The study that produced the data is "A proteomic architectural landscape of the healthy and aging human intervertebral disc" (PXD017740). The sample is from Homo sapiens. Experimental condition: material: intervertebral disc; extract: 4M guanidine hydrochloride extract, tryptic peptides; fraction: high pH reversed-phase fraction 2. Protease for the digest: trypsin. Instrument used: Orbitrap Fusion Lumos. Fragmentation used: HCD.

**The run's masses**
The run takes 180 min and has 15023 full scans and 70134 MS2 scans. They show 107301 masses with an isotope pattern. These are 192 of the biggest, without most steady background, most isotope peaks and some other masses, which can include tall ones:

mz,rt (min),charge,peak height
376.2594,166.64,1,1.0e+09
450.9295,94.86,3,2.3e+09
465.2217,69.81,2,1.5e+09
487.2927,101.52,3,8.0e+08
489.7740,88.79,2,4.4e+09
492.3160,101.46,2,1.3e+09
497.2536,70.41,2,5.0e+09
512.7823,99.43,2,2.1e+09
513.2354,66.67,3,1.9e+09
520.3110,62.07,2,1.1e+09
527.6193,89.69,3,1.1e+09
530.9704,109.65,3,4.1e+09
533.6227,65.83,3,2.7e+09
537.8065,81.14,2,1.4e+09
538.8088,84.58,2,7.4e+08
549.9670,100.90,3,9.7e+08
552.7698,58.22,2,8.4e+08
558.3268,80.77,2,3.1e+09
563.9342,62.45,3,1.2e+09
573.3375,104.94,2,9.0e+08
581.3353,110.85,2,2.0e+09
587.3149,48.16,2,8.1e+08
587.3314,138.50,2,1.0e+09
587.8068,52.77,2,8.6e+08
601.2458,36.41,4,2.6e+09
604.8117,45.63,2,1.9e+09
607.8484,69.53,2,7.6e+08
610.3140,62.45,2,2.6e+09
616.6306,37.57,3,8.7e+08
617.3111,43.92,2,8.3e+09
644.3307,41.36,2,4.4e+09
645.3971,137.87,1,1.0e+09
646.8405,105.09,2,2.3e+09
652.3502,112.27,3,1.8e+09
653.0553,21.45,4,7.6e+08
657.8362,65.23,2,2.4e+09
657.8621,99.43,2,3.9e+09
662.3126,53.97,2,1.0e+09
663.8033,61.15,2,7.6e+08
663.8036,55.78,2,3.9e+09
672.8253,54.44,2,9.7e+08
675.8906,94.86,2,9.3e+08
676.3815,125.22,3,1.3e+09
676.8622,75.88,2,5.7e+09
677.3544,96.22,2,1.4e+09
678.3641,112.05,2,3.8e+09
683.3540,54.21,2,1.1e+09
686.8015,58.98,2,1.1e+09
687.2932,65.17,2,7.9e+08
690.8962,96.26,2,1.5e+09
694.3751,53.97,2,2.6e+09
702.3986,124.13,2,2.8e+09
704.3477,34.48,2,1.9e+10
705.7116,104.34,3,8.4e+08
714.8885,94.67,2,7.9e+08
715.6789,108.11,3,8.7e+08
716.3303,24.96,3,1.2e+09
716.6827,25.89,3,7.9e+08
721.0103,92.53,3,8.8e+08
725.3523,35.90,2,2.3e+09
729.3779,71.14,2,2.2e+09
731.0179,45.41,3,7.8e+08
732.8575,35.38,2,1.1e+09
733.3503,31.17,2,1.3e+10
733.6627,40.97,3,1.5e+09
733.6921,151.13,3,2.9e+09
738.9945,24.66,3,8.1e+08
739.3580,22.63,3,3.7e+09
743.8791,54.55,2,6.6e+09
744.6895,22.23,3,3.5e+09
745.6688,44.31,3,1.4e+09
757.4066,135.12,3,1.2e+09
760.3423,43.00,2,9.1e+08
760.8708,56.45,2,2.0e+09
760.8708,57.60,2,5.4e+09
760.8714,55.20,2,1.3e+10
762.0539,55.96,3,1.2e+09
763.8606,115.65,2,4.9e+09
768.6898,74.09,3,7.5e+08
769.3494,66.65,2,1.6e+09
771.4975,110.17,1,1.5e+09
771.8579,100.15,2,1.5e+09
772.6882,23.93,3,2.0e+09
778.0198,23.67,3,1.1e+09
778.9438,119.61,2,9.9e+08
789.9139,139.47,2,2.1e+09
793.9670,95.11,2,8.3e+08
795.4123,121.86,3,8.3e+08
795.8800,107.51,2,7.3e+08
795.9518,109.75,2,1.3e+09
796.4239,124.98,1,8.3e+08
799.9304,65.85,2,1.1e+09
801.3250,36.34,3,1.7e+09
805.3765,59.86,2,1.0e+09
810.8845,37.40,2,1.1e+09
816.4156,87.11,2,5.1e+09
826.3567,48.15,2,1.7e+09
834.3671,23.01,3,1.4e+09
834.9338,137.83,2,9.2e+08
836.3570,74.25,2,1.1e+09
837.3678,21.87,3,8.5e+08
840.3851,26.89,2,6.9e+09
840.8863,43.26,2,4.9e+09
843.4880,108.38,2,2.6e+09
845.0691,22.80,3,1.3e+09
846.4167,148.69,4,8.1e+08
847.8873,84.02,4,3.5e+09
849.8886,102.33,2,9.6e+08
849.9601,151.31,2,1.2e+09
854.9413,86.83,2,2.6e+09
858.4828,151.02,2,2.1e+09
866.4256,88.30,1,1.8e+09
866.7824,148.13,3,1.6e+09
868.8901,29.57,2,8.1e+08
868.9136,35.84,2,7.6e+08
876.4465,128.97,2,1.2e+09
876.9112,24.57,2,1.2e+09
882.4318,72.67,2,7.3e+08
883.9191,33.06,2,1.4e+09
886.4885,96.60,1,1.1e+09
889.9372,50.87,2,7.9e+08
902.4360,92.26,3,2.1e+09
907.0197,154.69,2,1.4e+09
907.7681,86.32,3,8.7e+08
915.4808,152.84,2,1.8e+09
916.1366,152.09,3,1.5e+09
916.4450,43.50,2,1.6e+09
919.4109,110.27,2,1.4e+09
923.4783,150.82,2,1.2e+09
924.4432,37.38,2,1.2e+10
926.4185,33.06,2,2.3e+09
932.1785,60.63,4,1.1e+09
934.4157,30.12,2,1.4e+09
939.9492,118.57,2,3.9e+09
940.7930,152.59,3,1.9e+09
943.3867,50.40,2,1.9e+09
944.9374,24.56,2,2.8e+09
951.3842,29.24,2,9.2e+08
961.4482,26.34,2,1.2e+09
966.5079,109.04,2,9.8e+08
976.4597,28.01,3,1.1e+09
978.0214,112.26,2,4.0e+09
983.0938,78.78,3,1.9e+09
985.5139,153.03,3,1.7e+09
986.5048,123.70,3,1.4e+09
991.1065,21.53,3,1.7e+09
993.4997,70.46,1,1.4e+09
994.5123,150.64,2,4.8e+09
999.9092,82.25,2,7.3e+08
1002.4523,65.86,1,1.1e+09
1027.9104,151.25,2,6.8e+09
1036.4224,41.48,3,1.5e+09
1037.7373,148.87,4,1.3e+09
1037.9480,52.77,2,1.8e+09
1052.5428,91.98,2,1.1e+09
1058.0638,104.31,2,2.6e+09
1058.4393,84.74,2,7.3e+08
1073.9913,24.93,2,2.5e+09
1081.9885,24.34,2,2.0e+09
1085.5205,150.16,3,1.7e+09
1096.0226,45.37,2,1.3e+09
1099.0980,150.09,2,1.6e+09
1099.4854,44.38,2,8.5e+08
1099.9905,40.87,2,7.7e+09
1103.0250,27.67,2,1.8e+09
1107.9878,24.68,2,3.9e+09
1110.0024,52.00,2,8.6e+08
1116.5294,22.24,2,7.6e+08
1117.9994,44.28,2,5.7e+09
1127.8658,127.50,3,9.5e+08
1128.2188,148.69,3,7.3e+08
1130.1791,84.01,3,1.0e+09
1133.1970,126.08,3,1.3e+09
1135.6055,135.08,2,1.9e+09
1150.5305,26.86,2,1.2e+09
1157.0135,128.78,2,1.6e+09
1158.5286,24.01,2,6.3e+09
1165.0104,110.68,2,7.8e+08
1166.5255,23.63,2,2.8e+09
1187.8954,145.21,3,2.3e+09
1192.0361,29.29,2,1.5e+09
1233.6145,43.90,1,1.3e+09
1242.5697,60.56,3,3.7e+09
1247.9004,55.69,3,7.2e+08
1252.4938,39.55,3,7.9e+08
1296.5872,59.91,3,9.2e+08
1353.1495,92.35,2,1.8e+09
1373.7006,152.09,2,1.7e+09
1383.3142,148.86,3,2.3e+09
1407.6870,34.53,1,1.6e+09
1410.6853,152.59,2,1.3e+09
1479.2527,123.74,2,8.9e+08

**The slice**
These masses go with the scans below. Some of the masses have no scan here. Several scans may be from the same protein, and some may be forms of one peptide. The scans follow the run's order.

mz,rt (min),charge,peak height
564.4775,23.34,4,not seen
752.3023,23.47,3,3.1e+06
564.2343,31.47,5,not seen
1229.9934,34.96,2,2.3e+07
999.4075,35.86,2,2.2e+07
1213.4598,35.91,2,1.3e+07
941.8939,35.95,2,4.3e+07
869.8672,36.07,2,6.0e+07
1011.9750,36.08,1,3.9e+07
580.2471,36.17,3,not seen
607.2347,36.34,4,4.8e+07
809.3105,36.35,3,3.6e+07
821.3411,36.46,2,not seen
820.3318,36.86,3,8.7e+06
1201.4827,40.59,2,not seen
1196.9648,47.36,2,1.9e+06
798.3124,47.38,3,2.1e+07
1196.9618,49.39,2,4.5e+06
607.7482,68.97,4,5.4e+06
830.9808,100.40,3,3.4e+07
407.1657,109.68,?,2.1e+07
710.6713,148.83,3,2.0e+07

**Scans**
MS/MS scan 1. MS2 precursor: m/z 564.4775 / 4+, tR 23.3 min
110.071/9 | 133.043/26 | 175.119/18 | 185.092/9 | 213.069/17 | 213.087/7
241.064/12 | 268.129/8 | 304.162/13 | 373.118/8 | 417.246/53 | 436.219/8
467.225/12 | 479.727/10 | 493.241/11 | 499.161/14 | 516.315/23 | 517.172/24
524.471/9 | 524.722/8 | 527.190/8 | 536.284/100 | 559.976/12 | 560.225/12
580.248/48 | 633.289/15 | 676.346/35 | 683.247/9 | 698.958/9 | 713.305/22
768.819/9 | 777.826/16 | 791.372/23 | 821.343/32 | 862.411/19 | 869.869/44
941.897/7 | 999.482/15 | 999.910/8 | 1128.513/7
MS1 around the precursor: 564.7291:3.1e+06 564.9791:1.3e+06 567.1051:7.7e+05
What each peak is:
mz,ion
175.119,y1
304.162,y2
417.246,y3
516.315,y4
676.346,y5
791.372,y6
862.411,y7
1128.513,y9
633.289,y10++
713.305,y11++
777.826,y12++
821.343,y13++
869.869,y14++
580.248,y14+++
941.897,y16++
698.958,y18+++
524.471,y18++++
373.118,b3
517.172,b5
527.190,b14+++
768.819,y12-H2O++
499.161,b5-H2O
683.247,b7-H2O
133.043,a1
559.976,prec-H2O++++
560.225,prec-NH3++++
185.092,internal-SP
213.087,internal-PD
110.071,immonium H
524.722,y18++++ iso1
Proposed sequence: C(+57.02)PDGSPSEC(+57.02)HEHADC(+57.02)VLER 0.99

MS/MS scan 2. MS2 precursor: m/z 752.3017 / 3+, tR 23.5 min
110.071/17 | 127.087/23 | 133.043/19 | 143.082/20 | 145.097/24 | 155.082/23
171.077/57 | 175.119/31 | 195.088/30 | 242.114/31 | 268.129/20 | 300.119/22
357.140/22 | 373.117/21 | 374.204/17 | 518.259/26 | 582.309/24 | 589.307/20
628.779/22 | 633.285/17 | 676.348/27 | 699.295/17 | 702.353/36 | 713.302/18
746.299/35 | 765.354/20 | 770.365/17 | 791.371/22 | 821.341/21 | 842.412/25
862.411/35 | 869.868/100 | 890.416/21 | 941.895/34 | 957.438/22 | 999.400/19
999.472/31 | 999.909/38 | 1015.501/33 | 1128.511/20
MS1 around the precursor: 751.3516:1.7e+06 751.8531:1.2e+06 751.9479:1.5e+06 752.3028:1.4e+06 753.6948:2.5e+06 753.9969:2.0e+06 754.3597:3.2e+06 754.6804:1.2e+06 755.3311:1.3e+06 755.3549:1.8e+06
Same neutral mass as scan 1, at another charge and at about the same time. Shared peaks include scan 1's y6, y7, y9, y10++, y11++, y13++, y14++ and y16++.
What each peak is:
mz,ion
175.119,y1
676.348,y5
791.371,y6
862.411,y7
999.472,y8
1128.511,y9
633.285,y10++
713.302,y11++
821.341,y13++
869.868,y14++
941.895,y16++
999.400,y17++
373.117,b3
133.043,a1
746.299,prec-H2O+++
242.114,internal-GSP
357.140,internal-PDGS
110.071,immonium H
999.909,y17++ iso1
Proposed sequence: C(+57.02)PDGSPSEC(+57.02)HEHADC(+57.02)VLER 0.99

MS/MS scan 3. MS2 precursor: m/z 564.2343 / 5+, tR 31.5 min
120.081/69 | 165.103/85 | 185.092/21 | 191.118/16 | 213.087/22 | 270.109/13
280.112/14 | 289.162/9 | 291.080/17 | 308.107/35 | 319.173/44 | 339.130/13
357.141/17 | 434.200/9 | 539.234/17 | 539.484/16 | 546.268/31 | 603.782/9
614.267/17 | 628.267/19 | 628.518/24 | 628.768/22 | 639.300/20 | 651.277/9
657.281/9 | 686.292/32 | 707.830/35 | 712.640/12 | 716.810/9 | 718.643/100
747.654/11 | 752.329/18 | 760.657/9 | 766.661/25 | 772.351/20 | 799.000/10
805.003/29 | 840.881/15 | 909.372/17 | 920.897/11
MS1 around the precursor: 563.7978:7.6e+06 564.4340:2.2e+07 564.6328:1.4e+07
What each peak is:
mz,ion
319.173,y3
434.200,y4
546.268,y9++
603.782,y10++
639.300,y11++
707.830,y12++
772.351,y13++
840.881,y14++
920.897,y15++
614.267,y15+++
657.281,y16+++
686.292,y17+++
718.643,y18+++
747.654,y19+++
766.661,y20+++
805.003,y21+++
308.107,b2
280.112,a2
185.092,internal-SP
213.087,internal-PD
270.109,internal-PDG
357.141,internal-PDGS
120.081,immonium F
Proposed sequence: FC(+57.02)PDGSPSEC(+57.02)HEHADC(+57.02)VLERDGSR 0.99

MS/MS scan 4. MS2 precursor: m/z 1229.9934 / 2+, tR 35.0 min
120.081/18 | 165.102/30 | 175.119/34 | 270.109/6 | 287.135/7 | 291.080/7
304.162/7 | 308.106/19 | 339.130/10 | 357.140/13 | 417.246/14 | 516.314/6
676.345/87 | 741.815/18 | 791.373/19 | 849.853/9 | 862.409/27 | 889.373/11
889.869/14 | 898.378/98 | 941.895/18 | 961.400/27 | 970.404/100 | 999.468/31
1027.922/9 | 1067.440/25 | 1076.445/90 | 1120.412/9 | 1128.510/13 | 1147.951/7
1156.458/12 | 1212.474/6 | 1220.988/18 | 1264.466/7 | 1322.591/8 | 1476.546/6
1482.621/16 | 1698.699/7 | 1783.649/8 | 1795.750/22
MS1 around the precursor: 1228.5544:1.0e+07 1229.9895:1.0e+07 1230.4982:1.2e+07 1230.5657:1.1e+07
Against scan 2, the neutral mass is about 204.09 Da heavier. Recurring here: that scan's y1, y5, y6, y7, y8 and y9.
What each peak is:
mz,ion
175.119,y1
304.162,y2
417.246,y3
516.314,y4
676.345,y5
791.373,y6
862.409,y7
999.468,y8
1128.510,y9
1322.591,y10
1482.621,y11
741.815,y11++
1698.699,y13
849.853,y13++
1795.750,y14
898.378,y14++
941.895,y15++
970.404,y16++
1027.922,y17++
1076.445,y18++
1156.458,y19++
308.106,b2
1783.649,b15
287.135,y2-NH3
889.373,y14-H2O++
889.869,y14-NH3++
961.400,y16-H2O++
1067.440,y18-H2O++
1147.951,y19-NH3++
1220.988,prec-H2O++
270.109,internal-PDG
357.140,internal-PDGS
120.081,immonium F
Proposed sequence: FC(+57.02)PDGSPSEC(+57.02)H(+57.02)EHADC(+57.02)VLER 0.90

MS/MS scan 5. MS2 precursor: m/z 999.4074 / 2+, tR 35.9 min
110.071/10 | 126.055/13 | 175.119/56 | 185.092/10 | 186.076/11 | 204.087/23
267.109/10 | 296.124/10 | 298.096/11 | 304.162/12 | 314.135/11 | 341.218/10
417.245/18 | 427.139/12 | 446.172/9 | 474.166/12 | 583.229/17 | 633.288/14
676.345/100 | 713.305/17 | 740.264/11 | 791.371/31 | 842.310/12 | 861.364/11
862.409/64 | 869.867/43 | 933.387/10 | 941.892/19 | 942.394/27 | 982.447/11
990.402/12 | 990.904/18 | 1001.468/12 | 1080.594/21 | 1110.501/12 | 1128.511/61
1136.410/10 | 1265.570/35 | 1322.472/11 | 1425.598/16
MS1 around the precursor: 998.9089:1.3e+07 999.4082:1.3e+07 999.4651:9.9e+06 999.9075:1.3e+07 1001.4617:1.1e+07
Against scan 1, the neutral mass is about 257.08 Da lighter. Recurring here: scan 1's y5, y6, y7, y9, y10++, y11++, y14++ and y16++.
What each peak is:
mz,ion
175.119,y1
304.162,y2
417.245,y3
676.345,y5
791.371,y6
862.409,y7
1128.511,y9
1265.570,y10
633.288,y10++
1425.598,y11
713.305,y11++
869.867,y14++
941.892,y16++
1136.410,b10
1322.472,b12
982.447,y8-NH3
1110.501,y9-H2O
933.387,y16-NH3++
990.402,prec-H2O++
185.092,internal-SP
267.109,internal-HE
296.124,internal-PSE-H2O
298.096,internal-C(+57.02)H
314.135,internal-PSE
427.139,internal-EC(+57.02)H
446.172,internal-ADC(+57.02)V
474.166,internal-PSEC(+57.02)
740.264,internal-PSEC(+57.02)HE
110.071,immonium H
942.394,y16++ iso1
990.904,prec-H2O++ iso1
Proposed sequence: DGSPSEC(+57.02)HEHADC(+57.02)VLER 0.99

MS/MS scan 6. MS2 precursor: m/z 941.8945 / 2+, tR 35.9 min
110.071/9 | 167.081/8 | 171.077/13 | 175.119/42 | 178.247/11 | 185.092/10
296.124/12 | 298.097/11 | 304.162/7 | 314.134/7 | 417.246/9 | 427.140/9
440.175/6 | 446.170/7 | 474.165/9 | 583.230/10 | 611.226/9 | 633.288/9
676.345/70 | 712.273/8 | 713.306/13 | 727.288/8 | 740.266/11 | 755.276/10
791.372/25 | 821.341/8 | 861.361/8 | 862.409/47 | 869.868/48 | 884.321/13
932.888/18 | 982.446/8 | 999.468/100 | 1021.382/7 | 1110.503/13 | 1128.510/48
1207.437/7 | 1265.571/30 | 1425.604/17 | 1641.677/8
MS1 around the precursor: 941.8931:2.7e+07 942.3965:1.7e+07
Relative to scan 5, this peptide measures about 115.03 Da lighter. The peaks in common include scan 5's y6, y7, y9, y10, y10++, y11, y11++ and y14++. Shifted by that mass: scan 5's b10 to 1021.382 (b9 here), b12 to 1207.437 (b11 here).
What each peak is:
mz,ion
175.119,y1
304.162,y2
417.246,y3
676.345,y5
791.372,y6
862.409,y7
999.468,y8
1128.510,y9
1265.571,y10
633.288,y10++
1425.604,y11
713.306,y11++
1641.677,y13
821.341,y13++
869.868,y14++
755.276,b7
884.321,b8
1021.382,b9
1207.437,b11
982.446,y8-NH3
1110.503,y9-H2O
861.361,y14-NH3++
440.175,b5-H2O
727.288,a7
932.888,prec-H2O++
167.081,internal-SP-H2O
185.092,internal-SP
296.124,internal-PSE-H2O
298.097,internal-C(+57.02)H
314.134,internal-PSE
427.140,internal-EC(+57.02)H
446.170,internal-ADC(+57.02)V
474.165,internal-PSEC(+57.02)
611.226,internal-PSEC(+57.02)H
740.266,internal-PSEC(+57.02)HE
110.071,immonium H
Proposed sequence: GSPSEC(+57.02)HEHADC(+57.02)VLER 0.99

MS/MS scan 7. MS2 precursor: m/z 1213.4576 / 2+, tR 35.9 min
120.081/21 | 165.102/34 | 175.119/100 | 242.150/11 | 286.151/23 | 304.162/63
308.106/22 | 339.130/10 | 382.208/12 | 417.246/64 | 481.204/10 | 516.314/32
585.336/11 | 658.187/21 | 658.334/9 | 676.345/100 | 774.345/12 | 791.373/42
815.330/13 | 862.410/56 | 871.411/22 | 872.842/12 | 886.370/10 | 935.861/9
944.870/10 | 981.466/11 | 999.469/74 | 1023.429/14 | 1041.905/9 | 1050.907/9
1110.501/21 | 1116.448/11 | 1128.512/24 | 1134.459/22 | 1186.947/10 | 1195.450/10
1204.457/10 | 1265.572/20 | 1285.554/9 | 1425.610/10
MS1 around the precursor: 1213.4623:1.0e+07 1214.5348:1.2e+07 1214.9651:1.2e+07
Compared with scan 4, this peptide measures about 33.07 Da lighter. Shared peaks include that scan's y2, y3, y4, y5, y6, y7, y8 and y9.
What each peak is:
mz,ion
175.119,y1
304.162,y2
417.246,y3
516.314,y4
676.345,y5
791.373,y6
862.410,y7
999.469,y8
1128.512,y9
1265.572,y10
1425.610,y11
308.106,b2
286.151,y2-H2O
658.334,y5-H2O
774.345,y6-NH3
981.466,y8-H2O
1110.501,y9-H2O
1050.907,y18-H2O++
1204.457,prec-H2O++
120.081,immonium F
Proposed sequence: FC(+57.02)PDGSPSEC(+57.02)HEHADC(+57.02)VLER plus an aluminium ion in place of three protons (+23.958 Da), site not determined 0.90

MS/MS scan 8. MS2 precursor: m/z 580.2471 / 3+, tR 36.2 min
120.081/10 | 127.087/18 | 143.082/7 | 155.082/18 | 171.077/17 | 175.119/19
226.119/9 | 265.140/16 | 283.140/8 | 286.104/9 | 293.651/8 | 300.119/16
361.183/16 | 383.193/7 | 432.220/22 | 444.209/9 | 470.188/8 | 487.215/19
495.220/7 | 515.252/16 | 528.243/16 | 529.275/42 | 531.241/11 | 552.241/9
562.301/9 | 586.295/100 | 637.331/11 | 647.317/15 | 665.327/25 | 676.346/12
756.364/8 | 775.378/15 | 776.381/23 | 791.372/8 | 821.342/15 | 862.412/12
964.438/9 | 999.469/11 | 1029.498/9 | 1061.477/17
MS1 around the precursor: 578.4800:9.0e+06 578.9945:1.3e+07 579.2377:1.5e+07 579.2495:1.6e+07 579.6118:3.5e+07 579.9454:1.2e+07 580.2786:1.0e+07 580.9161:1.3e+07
Relative to scan 6, this peptide measures about 144.05 Da lighter. Recurring here: that scan's y1, y5, y6, y7, y8 and y13++.
What each peak is:
mz,ion
175.119,y1
676.346,y5
791.372,y6
862.412,y7
999.469,y8
821.342,y13++
Proposed sequence: PSEC(+57.02)HEHADC(+57.02)VLER 0.90

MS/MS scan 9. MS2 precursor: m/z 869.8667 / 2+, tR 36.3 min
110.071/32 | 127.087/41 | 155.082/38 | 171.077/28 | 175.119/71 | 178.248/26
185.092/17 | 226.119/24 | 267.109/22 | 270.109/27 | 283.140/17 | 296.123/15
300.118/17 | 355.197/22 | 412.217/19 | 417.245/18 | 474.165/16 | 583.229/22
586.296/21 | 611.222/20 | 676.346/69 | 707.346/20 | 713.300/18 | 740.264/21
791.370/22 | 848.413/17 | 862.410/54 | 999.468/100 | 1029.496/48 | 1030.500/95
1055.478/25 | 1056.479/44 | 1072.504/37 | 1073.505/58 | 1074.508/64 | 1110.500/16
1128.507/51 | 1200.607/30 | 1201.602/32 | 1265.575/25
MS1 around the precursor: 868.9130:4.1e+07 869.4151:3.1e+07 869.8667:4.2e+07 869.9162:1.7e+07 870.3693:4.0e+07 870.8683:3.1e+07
The same neutral mass as scan 8, at another charge and at about the same time. Recurring here: that scan's y1, y5, y6, y7 and y8.
What each peak is:
mz,ion
175.119,y1
417.245,y3
676.346,y5
791.370,y6
862.410,y7
999.468,y8
1128.507,y9
1265.575,y10
713.300,y11++
185.092,b2
474.165,b4
611.222,b5
740.264,b6
1110.500,y9-H2O
296.123,b3-H2O
583.229,a5
267.109,internal-HE
110.071,immonium H
Proposed sequence: PSEC(+57.02)HEHADC(+57.02)VLER 0.99

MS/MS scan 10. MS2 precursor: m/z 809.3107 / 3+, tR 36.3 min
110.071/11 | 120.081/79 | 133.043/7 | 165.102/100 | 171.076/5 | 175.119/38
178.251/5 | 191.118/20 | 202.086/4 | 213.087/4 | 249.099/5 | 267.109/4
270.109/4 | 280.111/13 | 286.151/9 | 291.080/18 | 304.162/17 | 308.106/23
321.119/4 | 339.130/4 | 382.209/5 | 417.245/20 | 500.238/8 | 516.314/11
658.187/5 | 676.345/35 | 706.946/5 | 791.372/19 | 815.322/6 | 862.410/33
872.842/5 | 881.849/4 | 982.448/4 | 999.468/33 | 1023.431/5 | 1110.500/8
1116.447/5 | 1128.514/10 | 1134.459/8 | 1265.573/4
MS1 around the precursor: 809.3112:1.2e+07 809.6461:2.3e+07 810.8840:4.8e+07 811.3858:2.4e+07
The same neutral mass as scan 7, at another charge and at about the same time. A modification may sit on another residue here, which would move the fragments between the two sites. Recurring here: scan 7's y3, y4, y5, y6, y7, y8, y9 and y10.
What each peak is:
mz,ion
175.119,y1
304.162,y2
417.245,y3
516.314,y4
676.345,y5
791.372,y6
862.410,y7
999.468,y8
500.238,y8++
1128.514,y9
1265.573,y10
881.849,y14++
706.946,y18+++
308.106,b2
286.151,y2-H2O
982.448,y8-NH3
1110.500,y9-H2O
872.842,y14-H2O++
280.111,a2
213.087,internal-PD
249.099,internal-HE-H2O
267.109,internal-HE
270.109,internal-PDG
110.071,immonium H
120.081,immonium F
133.043,immonium C(cam)
Proposed sequence: FC(+57.02)PDGSPSEC(+57.02)HEHADC(+57.02)VLER and an aluminium ion in place of three protons (+23.958 Da), position not fixed by the fragments 0.90

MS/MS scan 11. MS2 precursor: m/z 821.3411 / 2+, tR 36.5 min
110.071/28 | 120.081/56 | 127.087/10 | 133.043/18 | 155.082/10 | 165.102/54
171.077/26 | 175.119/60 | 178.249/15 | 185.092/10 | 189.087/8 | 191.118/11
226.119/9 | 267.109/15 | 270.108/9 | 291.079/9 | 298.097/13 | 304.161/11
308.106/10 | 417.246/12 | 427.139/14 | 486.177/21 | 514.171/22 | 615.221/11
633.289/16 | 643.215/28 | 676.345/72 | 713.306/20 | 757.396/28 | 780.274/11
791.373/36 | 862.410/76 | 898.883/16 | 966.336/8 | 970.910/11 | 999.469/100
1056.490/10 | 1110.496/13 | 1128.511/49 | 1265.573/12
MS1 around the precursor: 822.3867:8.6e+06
Compared with scan 9, the neutral mass is about 97.05 Da lighter. Recurring here: that scan's y3, y5, y6, y7, y8, y9, y10 and y11++. Shifted by that mass: that scan's b5 to 514.171 (b4 here), b6 to 643.215 (b5 here).
What each peak is:
mz,ion
175.119,y1
304.161,y2
417.246,y3
676.345,y5
791.373,y6
862.410,y7
999.469,y8
1128.511,y9
1265.573,y10
633.289,y10++
713.306,y11++
514.171,b4
643.215,b5
780.274,b6
966.336,b8
1110.496,y9-H2O
189.087,a2
486.177,a4
615.221,a5
267.109,internal-HE
298.097,internal-C(+57.02)H
427.139,internal-EC(+57.02)H
110.071,immonium H
133.043,immonium C(cam)
Proposed sequence: SEC(+57.02)HEHADC(+57.02)VLER 0.99

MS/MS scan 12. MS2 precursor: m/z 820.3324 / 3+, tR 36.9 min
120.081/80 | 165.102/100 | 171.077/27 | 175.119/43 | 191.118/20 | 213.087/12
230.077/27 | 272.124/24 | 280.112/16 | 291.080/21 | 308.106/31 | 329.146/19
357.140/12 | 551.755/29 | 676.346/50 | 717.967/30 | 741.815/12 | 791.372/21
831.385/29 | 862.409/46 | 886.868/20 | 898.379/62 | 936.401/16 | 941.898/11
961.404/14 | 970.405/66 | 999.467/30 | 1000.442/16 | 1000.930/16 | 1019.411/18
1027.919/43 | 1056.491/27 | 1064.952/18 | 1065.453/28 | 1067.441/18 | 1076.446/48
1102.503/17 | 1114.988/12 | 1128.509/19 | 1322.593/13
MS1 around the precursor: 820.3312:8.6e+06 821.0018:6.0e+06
The same neutral mass as scan 4, in a different charge state, but 2 min later. Shared peaks include that scan's y9, y10, y11++, y14++, y15++, y16++, y17++ and y18++.
What each peak is:
mz,ion
175.119,y1
676.346,y5
791.372,y6
862.409,y7
999.467,y8
1128.509,y9
1322.593,y10
741.815,y11++
898.379,y14++
941.898,y15++
970.405,y16++
1027.919,y17++
1076.446,y18++
717.967,y18+++
308.106,b2
961.404,y16-H2O++
1019.411,y17-NH3++
1067.441,y18-H2O++
280.112,a2
213.087,internal-PD
272.124,internal-SPS
329.146,internal-GSPS
357.140,internal-PDGS
120.081,immonium F
Proposed sequence: FC(+57.02)PDGSPSEC(+57.02)H(+57.02)EHADC(+57.02)VLER 0.70

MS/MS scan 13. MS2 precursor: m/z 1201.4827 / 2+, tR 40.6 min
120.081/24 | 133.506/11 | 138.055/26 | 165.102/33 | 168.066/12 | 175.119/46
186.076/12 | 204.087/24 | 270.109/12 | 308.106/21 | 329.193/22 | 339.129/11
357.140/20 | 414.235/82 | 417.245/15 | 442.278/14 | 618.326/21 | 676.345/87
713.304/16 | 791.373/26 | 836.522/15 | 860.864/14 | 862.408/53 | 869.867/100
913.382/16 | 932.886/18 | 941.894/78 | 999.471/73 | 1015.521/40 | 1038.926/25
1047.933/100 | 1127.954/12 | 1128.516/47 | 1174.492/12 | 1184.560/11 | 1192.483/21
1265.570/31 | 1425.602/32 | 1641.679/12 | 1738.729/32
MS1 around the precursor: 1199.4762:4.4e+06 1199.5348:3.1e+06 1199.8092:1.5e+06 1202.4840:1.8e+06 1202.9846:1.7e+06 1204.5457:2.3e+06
Relative to scan 4, this peptide measures about 57.02 Da lighter. The peaks in common include that scan's b2, y1, y3, y5, y6, y7, y8 and y9. Shifted by that mass, divided by the ion's charge: scan 4's y10 to 1265.570, y11 to 1425.602, y11++ to 713.304, y13 to 1641.679, y14 to 1738.729.
What each peak is:
mz,ion
175.119,y1
417.245,y3
676.345,y5
791.373,y6
862.408,y7
999.471,y8
1128.516,y9
1265.570,y10
1425.602,y11
713.304,y11++
1641.679,y13
1738.729,y14
869.867,y14++
913.382,y15++
941.894,y16++
1047.933,y18++
1127.954,y19++
308.106,b2
860.864,y14-H2O++
932.886,y16-H2O++
1038.926,y18-H2O++
1192.483,prec-H2O++
270.109,internal-PDG
357.140,internal-PDGS
120.081,immonium F
Proposed sequence: FC(+57.02)PDGSPSEC(+57.02)HEHADC(+57.02)VLER 0.99

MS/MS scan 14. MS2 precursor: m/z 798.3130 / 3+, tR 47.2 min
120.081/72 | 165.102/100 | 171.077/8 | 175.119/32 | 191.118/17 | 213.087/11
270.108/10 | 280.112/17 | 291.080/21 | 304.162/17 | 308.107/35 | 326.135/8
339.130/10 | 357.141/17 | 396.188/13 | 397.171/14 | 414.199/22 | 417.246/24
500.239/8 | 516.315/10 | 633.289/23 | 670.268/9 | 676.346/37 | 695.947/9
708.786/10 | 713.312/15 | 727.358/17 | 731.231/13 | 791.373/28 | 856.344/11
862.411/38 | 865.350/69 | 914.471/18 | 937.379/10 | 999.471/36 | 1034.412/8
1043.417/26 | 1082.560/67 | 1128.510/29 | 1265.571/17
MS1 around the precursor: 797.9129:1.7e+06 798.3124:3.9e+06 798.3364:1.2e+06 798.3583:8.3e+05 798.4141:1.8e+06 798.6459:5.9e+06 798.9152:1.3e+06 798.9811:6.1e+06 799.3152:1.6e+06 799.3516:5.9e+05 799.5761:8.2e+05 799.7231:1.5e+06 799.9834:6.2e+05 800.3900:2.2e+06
Compared with scan 13, this peptide measures about 9.03 Da lighter. Recurring here: scan 13's y1, y3, y5, y6, y7, y8, y9 and y10. Shifted by that mass, divided by the ion's charge: that scan's y11++ to 708.786, y14++ to 865.350, y16++ to 937.379, y18++ to 1043.417.
What each peak is:
mz,ion
175.119,y1
304.162,y2
417.246,y3
516.315,y4
676.346,y5
791.373,y6
396.188,y6++
862.411,y7
999.471,y8
500.239,y8++
1128.510,y9
1265.571,y10
633.289,y10++
708.786,y11++
865.350,y14++
937.379,y16++
1043.417,y18++
695.947,y18+++
308.107,b2
856.344,y14-H2O++
1034.412,y18-H2O++
280.112,a2
213.087,internal-PD
270.108,internal-PDG
357.141,internal-PDGS
731.231,internal-PSEC(+47.98)HE
120.081,immonium F
Proposed sequence: FC(+57.02)PDGSPSEC(+47.98)HEHADC(+57.02)VLER 0.90

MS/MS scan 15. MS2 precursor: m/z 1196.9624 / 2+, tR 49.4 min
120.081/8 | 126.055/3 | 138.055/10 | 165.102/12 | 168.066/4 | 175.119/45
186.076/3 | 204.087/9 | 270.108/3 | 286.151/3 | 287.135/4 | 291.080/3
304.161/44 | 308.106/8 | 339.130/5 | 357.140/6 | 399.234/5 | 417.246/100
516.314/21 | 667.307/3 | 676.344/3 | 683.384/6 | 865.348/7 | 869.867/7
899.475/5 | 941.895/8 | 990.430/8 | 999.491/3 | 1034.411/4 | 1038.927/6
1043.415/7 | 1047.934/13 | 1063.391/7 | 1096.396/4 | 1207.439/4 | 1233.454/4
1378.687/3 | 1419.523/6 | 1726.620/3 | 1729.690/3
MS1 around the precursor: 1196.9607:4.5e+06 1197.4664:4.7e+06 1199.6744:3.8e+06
What each peak is:
mz,ion
175.119,y1
304.161,y2
417.246,y3
516.314,y4
667.307,y5
990.430,y8
1729.690,y14
865.348,y14++
1043.415,y18++
308.106,b2
1726.620,b15
286.151,y2-H2O
287.135,y2-NH3
399.234,y3-H2O
1034.411,y18-H2O++
270.108,internal-PDG
357.140,internal-PDGS
120.081,immonium F
Proposed sequence: FC(+57.02)PDGSPSEC(+57.02)HEHADC(+47.98)VLER 0.40

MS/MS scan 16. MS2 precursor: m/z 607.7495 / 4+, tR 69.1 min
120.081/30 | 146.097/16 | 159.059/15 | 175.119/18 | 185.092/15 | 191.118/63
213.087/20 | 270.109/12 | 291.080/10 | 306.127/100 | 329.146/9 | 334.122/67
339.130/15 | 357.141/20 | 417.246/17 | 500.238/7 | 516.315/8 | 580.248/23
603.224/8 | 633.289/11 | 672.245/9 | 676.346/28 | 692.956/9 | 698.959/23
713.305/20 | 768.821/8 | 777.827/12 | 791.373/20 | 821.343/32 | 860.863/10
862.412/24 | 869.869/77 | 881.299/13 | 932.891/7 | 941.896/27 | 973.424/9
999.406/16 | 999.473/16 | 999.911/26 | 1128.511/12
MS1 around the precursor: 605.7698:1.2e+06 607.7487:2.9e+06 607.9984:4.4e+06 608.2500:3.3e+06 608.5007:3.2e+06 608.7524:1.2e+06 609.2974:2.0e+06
Against scan 13, the neutral mass is about 26.02 Da heavier. Recurring here: scan 13's y5, y6, y7, y8, y9, y11++, y14++ and y16++. Moved by the same mass: that scan's b2 to 334.122.
What each peak is:
mz,ion
175.119,y1
417.246,y3
516.315,y4
676.346,y5
791.373,y6
862.412,y7
999.473,y8
500.238,y8++
1128.511,y9
633.289,y10++
713.305,y11++
777.827,y12++
821.343,y13++
869.869,y14++
580.248,y14+++
941.896,y16++
999.406,y17++
698.959,y18+++
334.122,b2
603.224,b5
768.821,y12-H2O++
860.863,y14-H2O++
932.891,y16-H2O++
672.245,b6-H2O
146.097,a1
306.127,a2
185.092,internal-SP
213.087,internal-PD
270.109,internal-PDG
329.146,internal-GSPS
357.141,internal-PDGS
120.081,immonium F
999.911,y17++ iso1
Proposed sequence: (+26.02)-FC(+57.02)PDGSPSEC(+57.02)HEHADC(+57.02)VLER 0.85

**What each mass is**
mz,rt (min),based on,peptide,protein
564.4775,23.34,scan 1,C(+57.02)PDGSPSEC(+57.02)HEHADC(+57.02)VLER,COMP
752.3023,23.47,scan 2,C(+57.02)PDGSPSEC(+57.02)HEHADC(+57.02)VLER,COMP
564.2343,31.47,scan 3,FC(+57.02)PDGSPSEC(+57.02)HEHADC(+57.02)VLERDGSR,COMP
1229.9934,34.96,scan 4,FC(+57.02)PDGSPSEC(+57.02)H(+57.02)EHADC(+57.02)VLER,COMP
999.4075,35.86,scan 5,DGSPSEC(+57.02)HEHADC(+57.02)VLER,COMP
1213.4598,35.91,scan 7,"FC(+57.02)PDGSPSEC(+57.02)HEHADC(+57.02)VLER plus an aluminium ion in place of three protons (+23.958 Da), site not determined",COMP
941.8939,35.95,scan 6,GSPSEC(+57.02)HEHADC(+57.02)VLER,COMP
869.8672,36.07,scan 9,PSEC(+57.02)HEHADC(+57.02)VLER,COMP
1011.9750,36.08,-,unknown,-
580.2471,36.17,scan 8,PSEC(+57.02)HEHADC(+57.02)VLER,COMP
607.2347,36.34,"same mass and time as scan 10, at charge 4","FC(+57.02)PDGSPSEC(+57.02)HEHADC(+57.02)VLER, carrying an aluminium ion in place of three protons (+23.958 Da) at an undetermined site",COMP
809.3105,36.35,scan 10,"FC(+57.02)PDGSPSEC(+57.02)HEHADC(+57.02)VLER and an aluminium ion in place of three protons (+23.958 Da), position not fixed by the fragments",COMP
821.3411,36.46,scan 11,SEC(+57.02)HEHADC(+57.02)VLER,COMP
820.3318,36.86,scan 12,FC(+57.02)PDGSPSEC(+57.02)H(+57.02)EHADC(+57.02)VLER (uncertain),"COMP, if the peptide is right"
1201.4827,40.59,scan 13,FC(+57.02)PDGSPSEC(+57.02)HEHADC(+57.02)VLER,COMP
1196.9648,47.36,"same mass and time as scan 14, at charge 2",FC(+57.02)PDGSPSEC(+47.98)HEHADC(+57.02)VLER,COMP
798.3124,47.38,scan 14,FC(+57.02)PDGSPSEC(+47.98)HEHADC(+57.02)VLER,COMP
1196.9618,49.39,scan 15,FC(+57.02)PDGSPSEC(+57.02)HEHADC(+47.98)VLER (only a guess),"COMP, if the peptide is right"
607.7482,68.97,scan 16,(+26.02)-FC(+57.02)PDGSPSEC(+57.02)HEHADC(+57.02)VLER,COMP
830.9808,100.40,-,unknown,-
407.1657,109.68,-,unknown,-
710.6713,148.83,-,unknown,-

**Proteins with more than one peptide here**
- Scans 1, 2, 3, 4, 5, 6, 7, 8, 9, 10, 11, 13, 14 and 16: 7 peptides of Cartilage oligomeric matrix protein (COMP, P49747). These scans cover residues 228-251 of its 757 residues. Scans 12 and 15 may belong here too.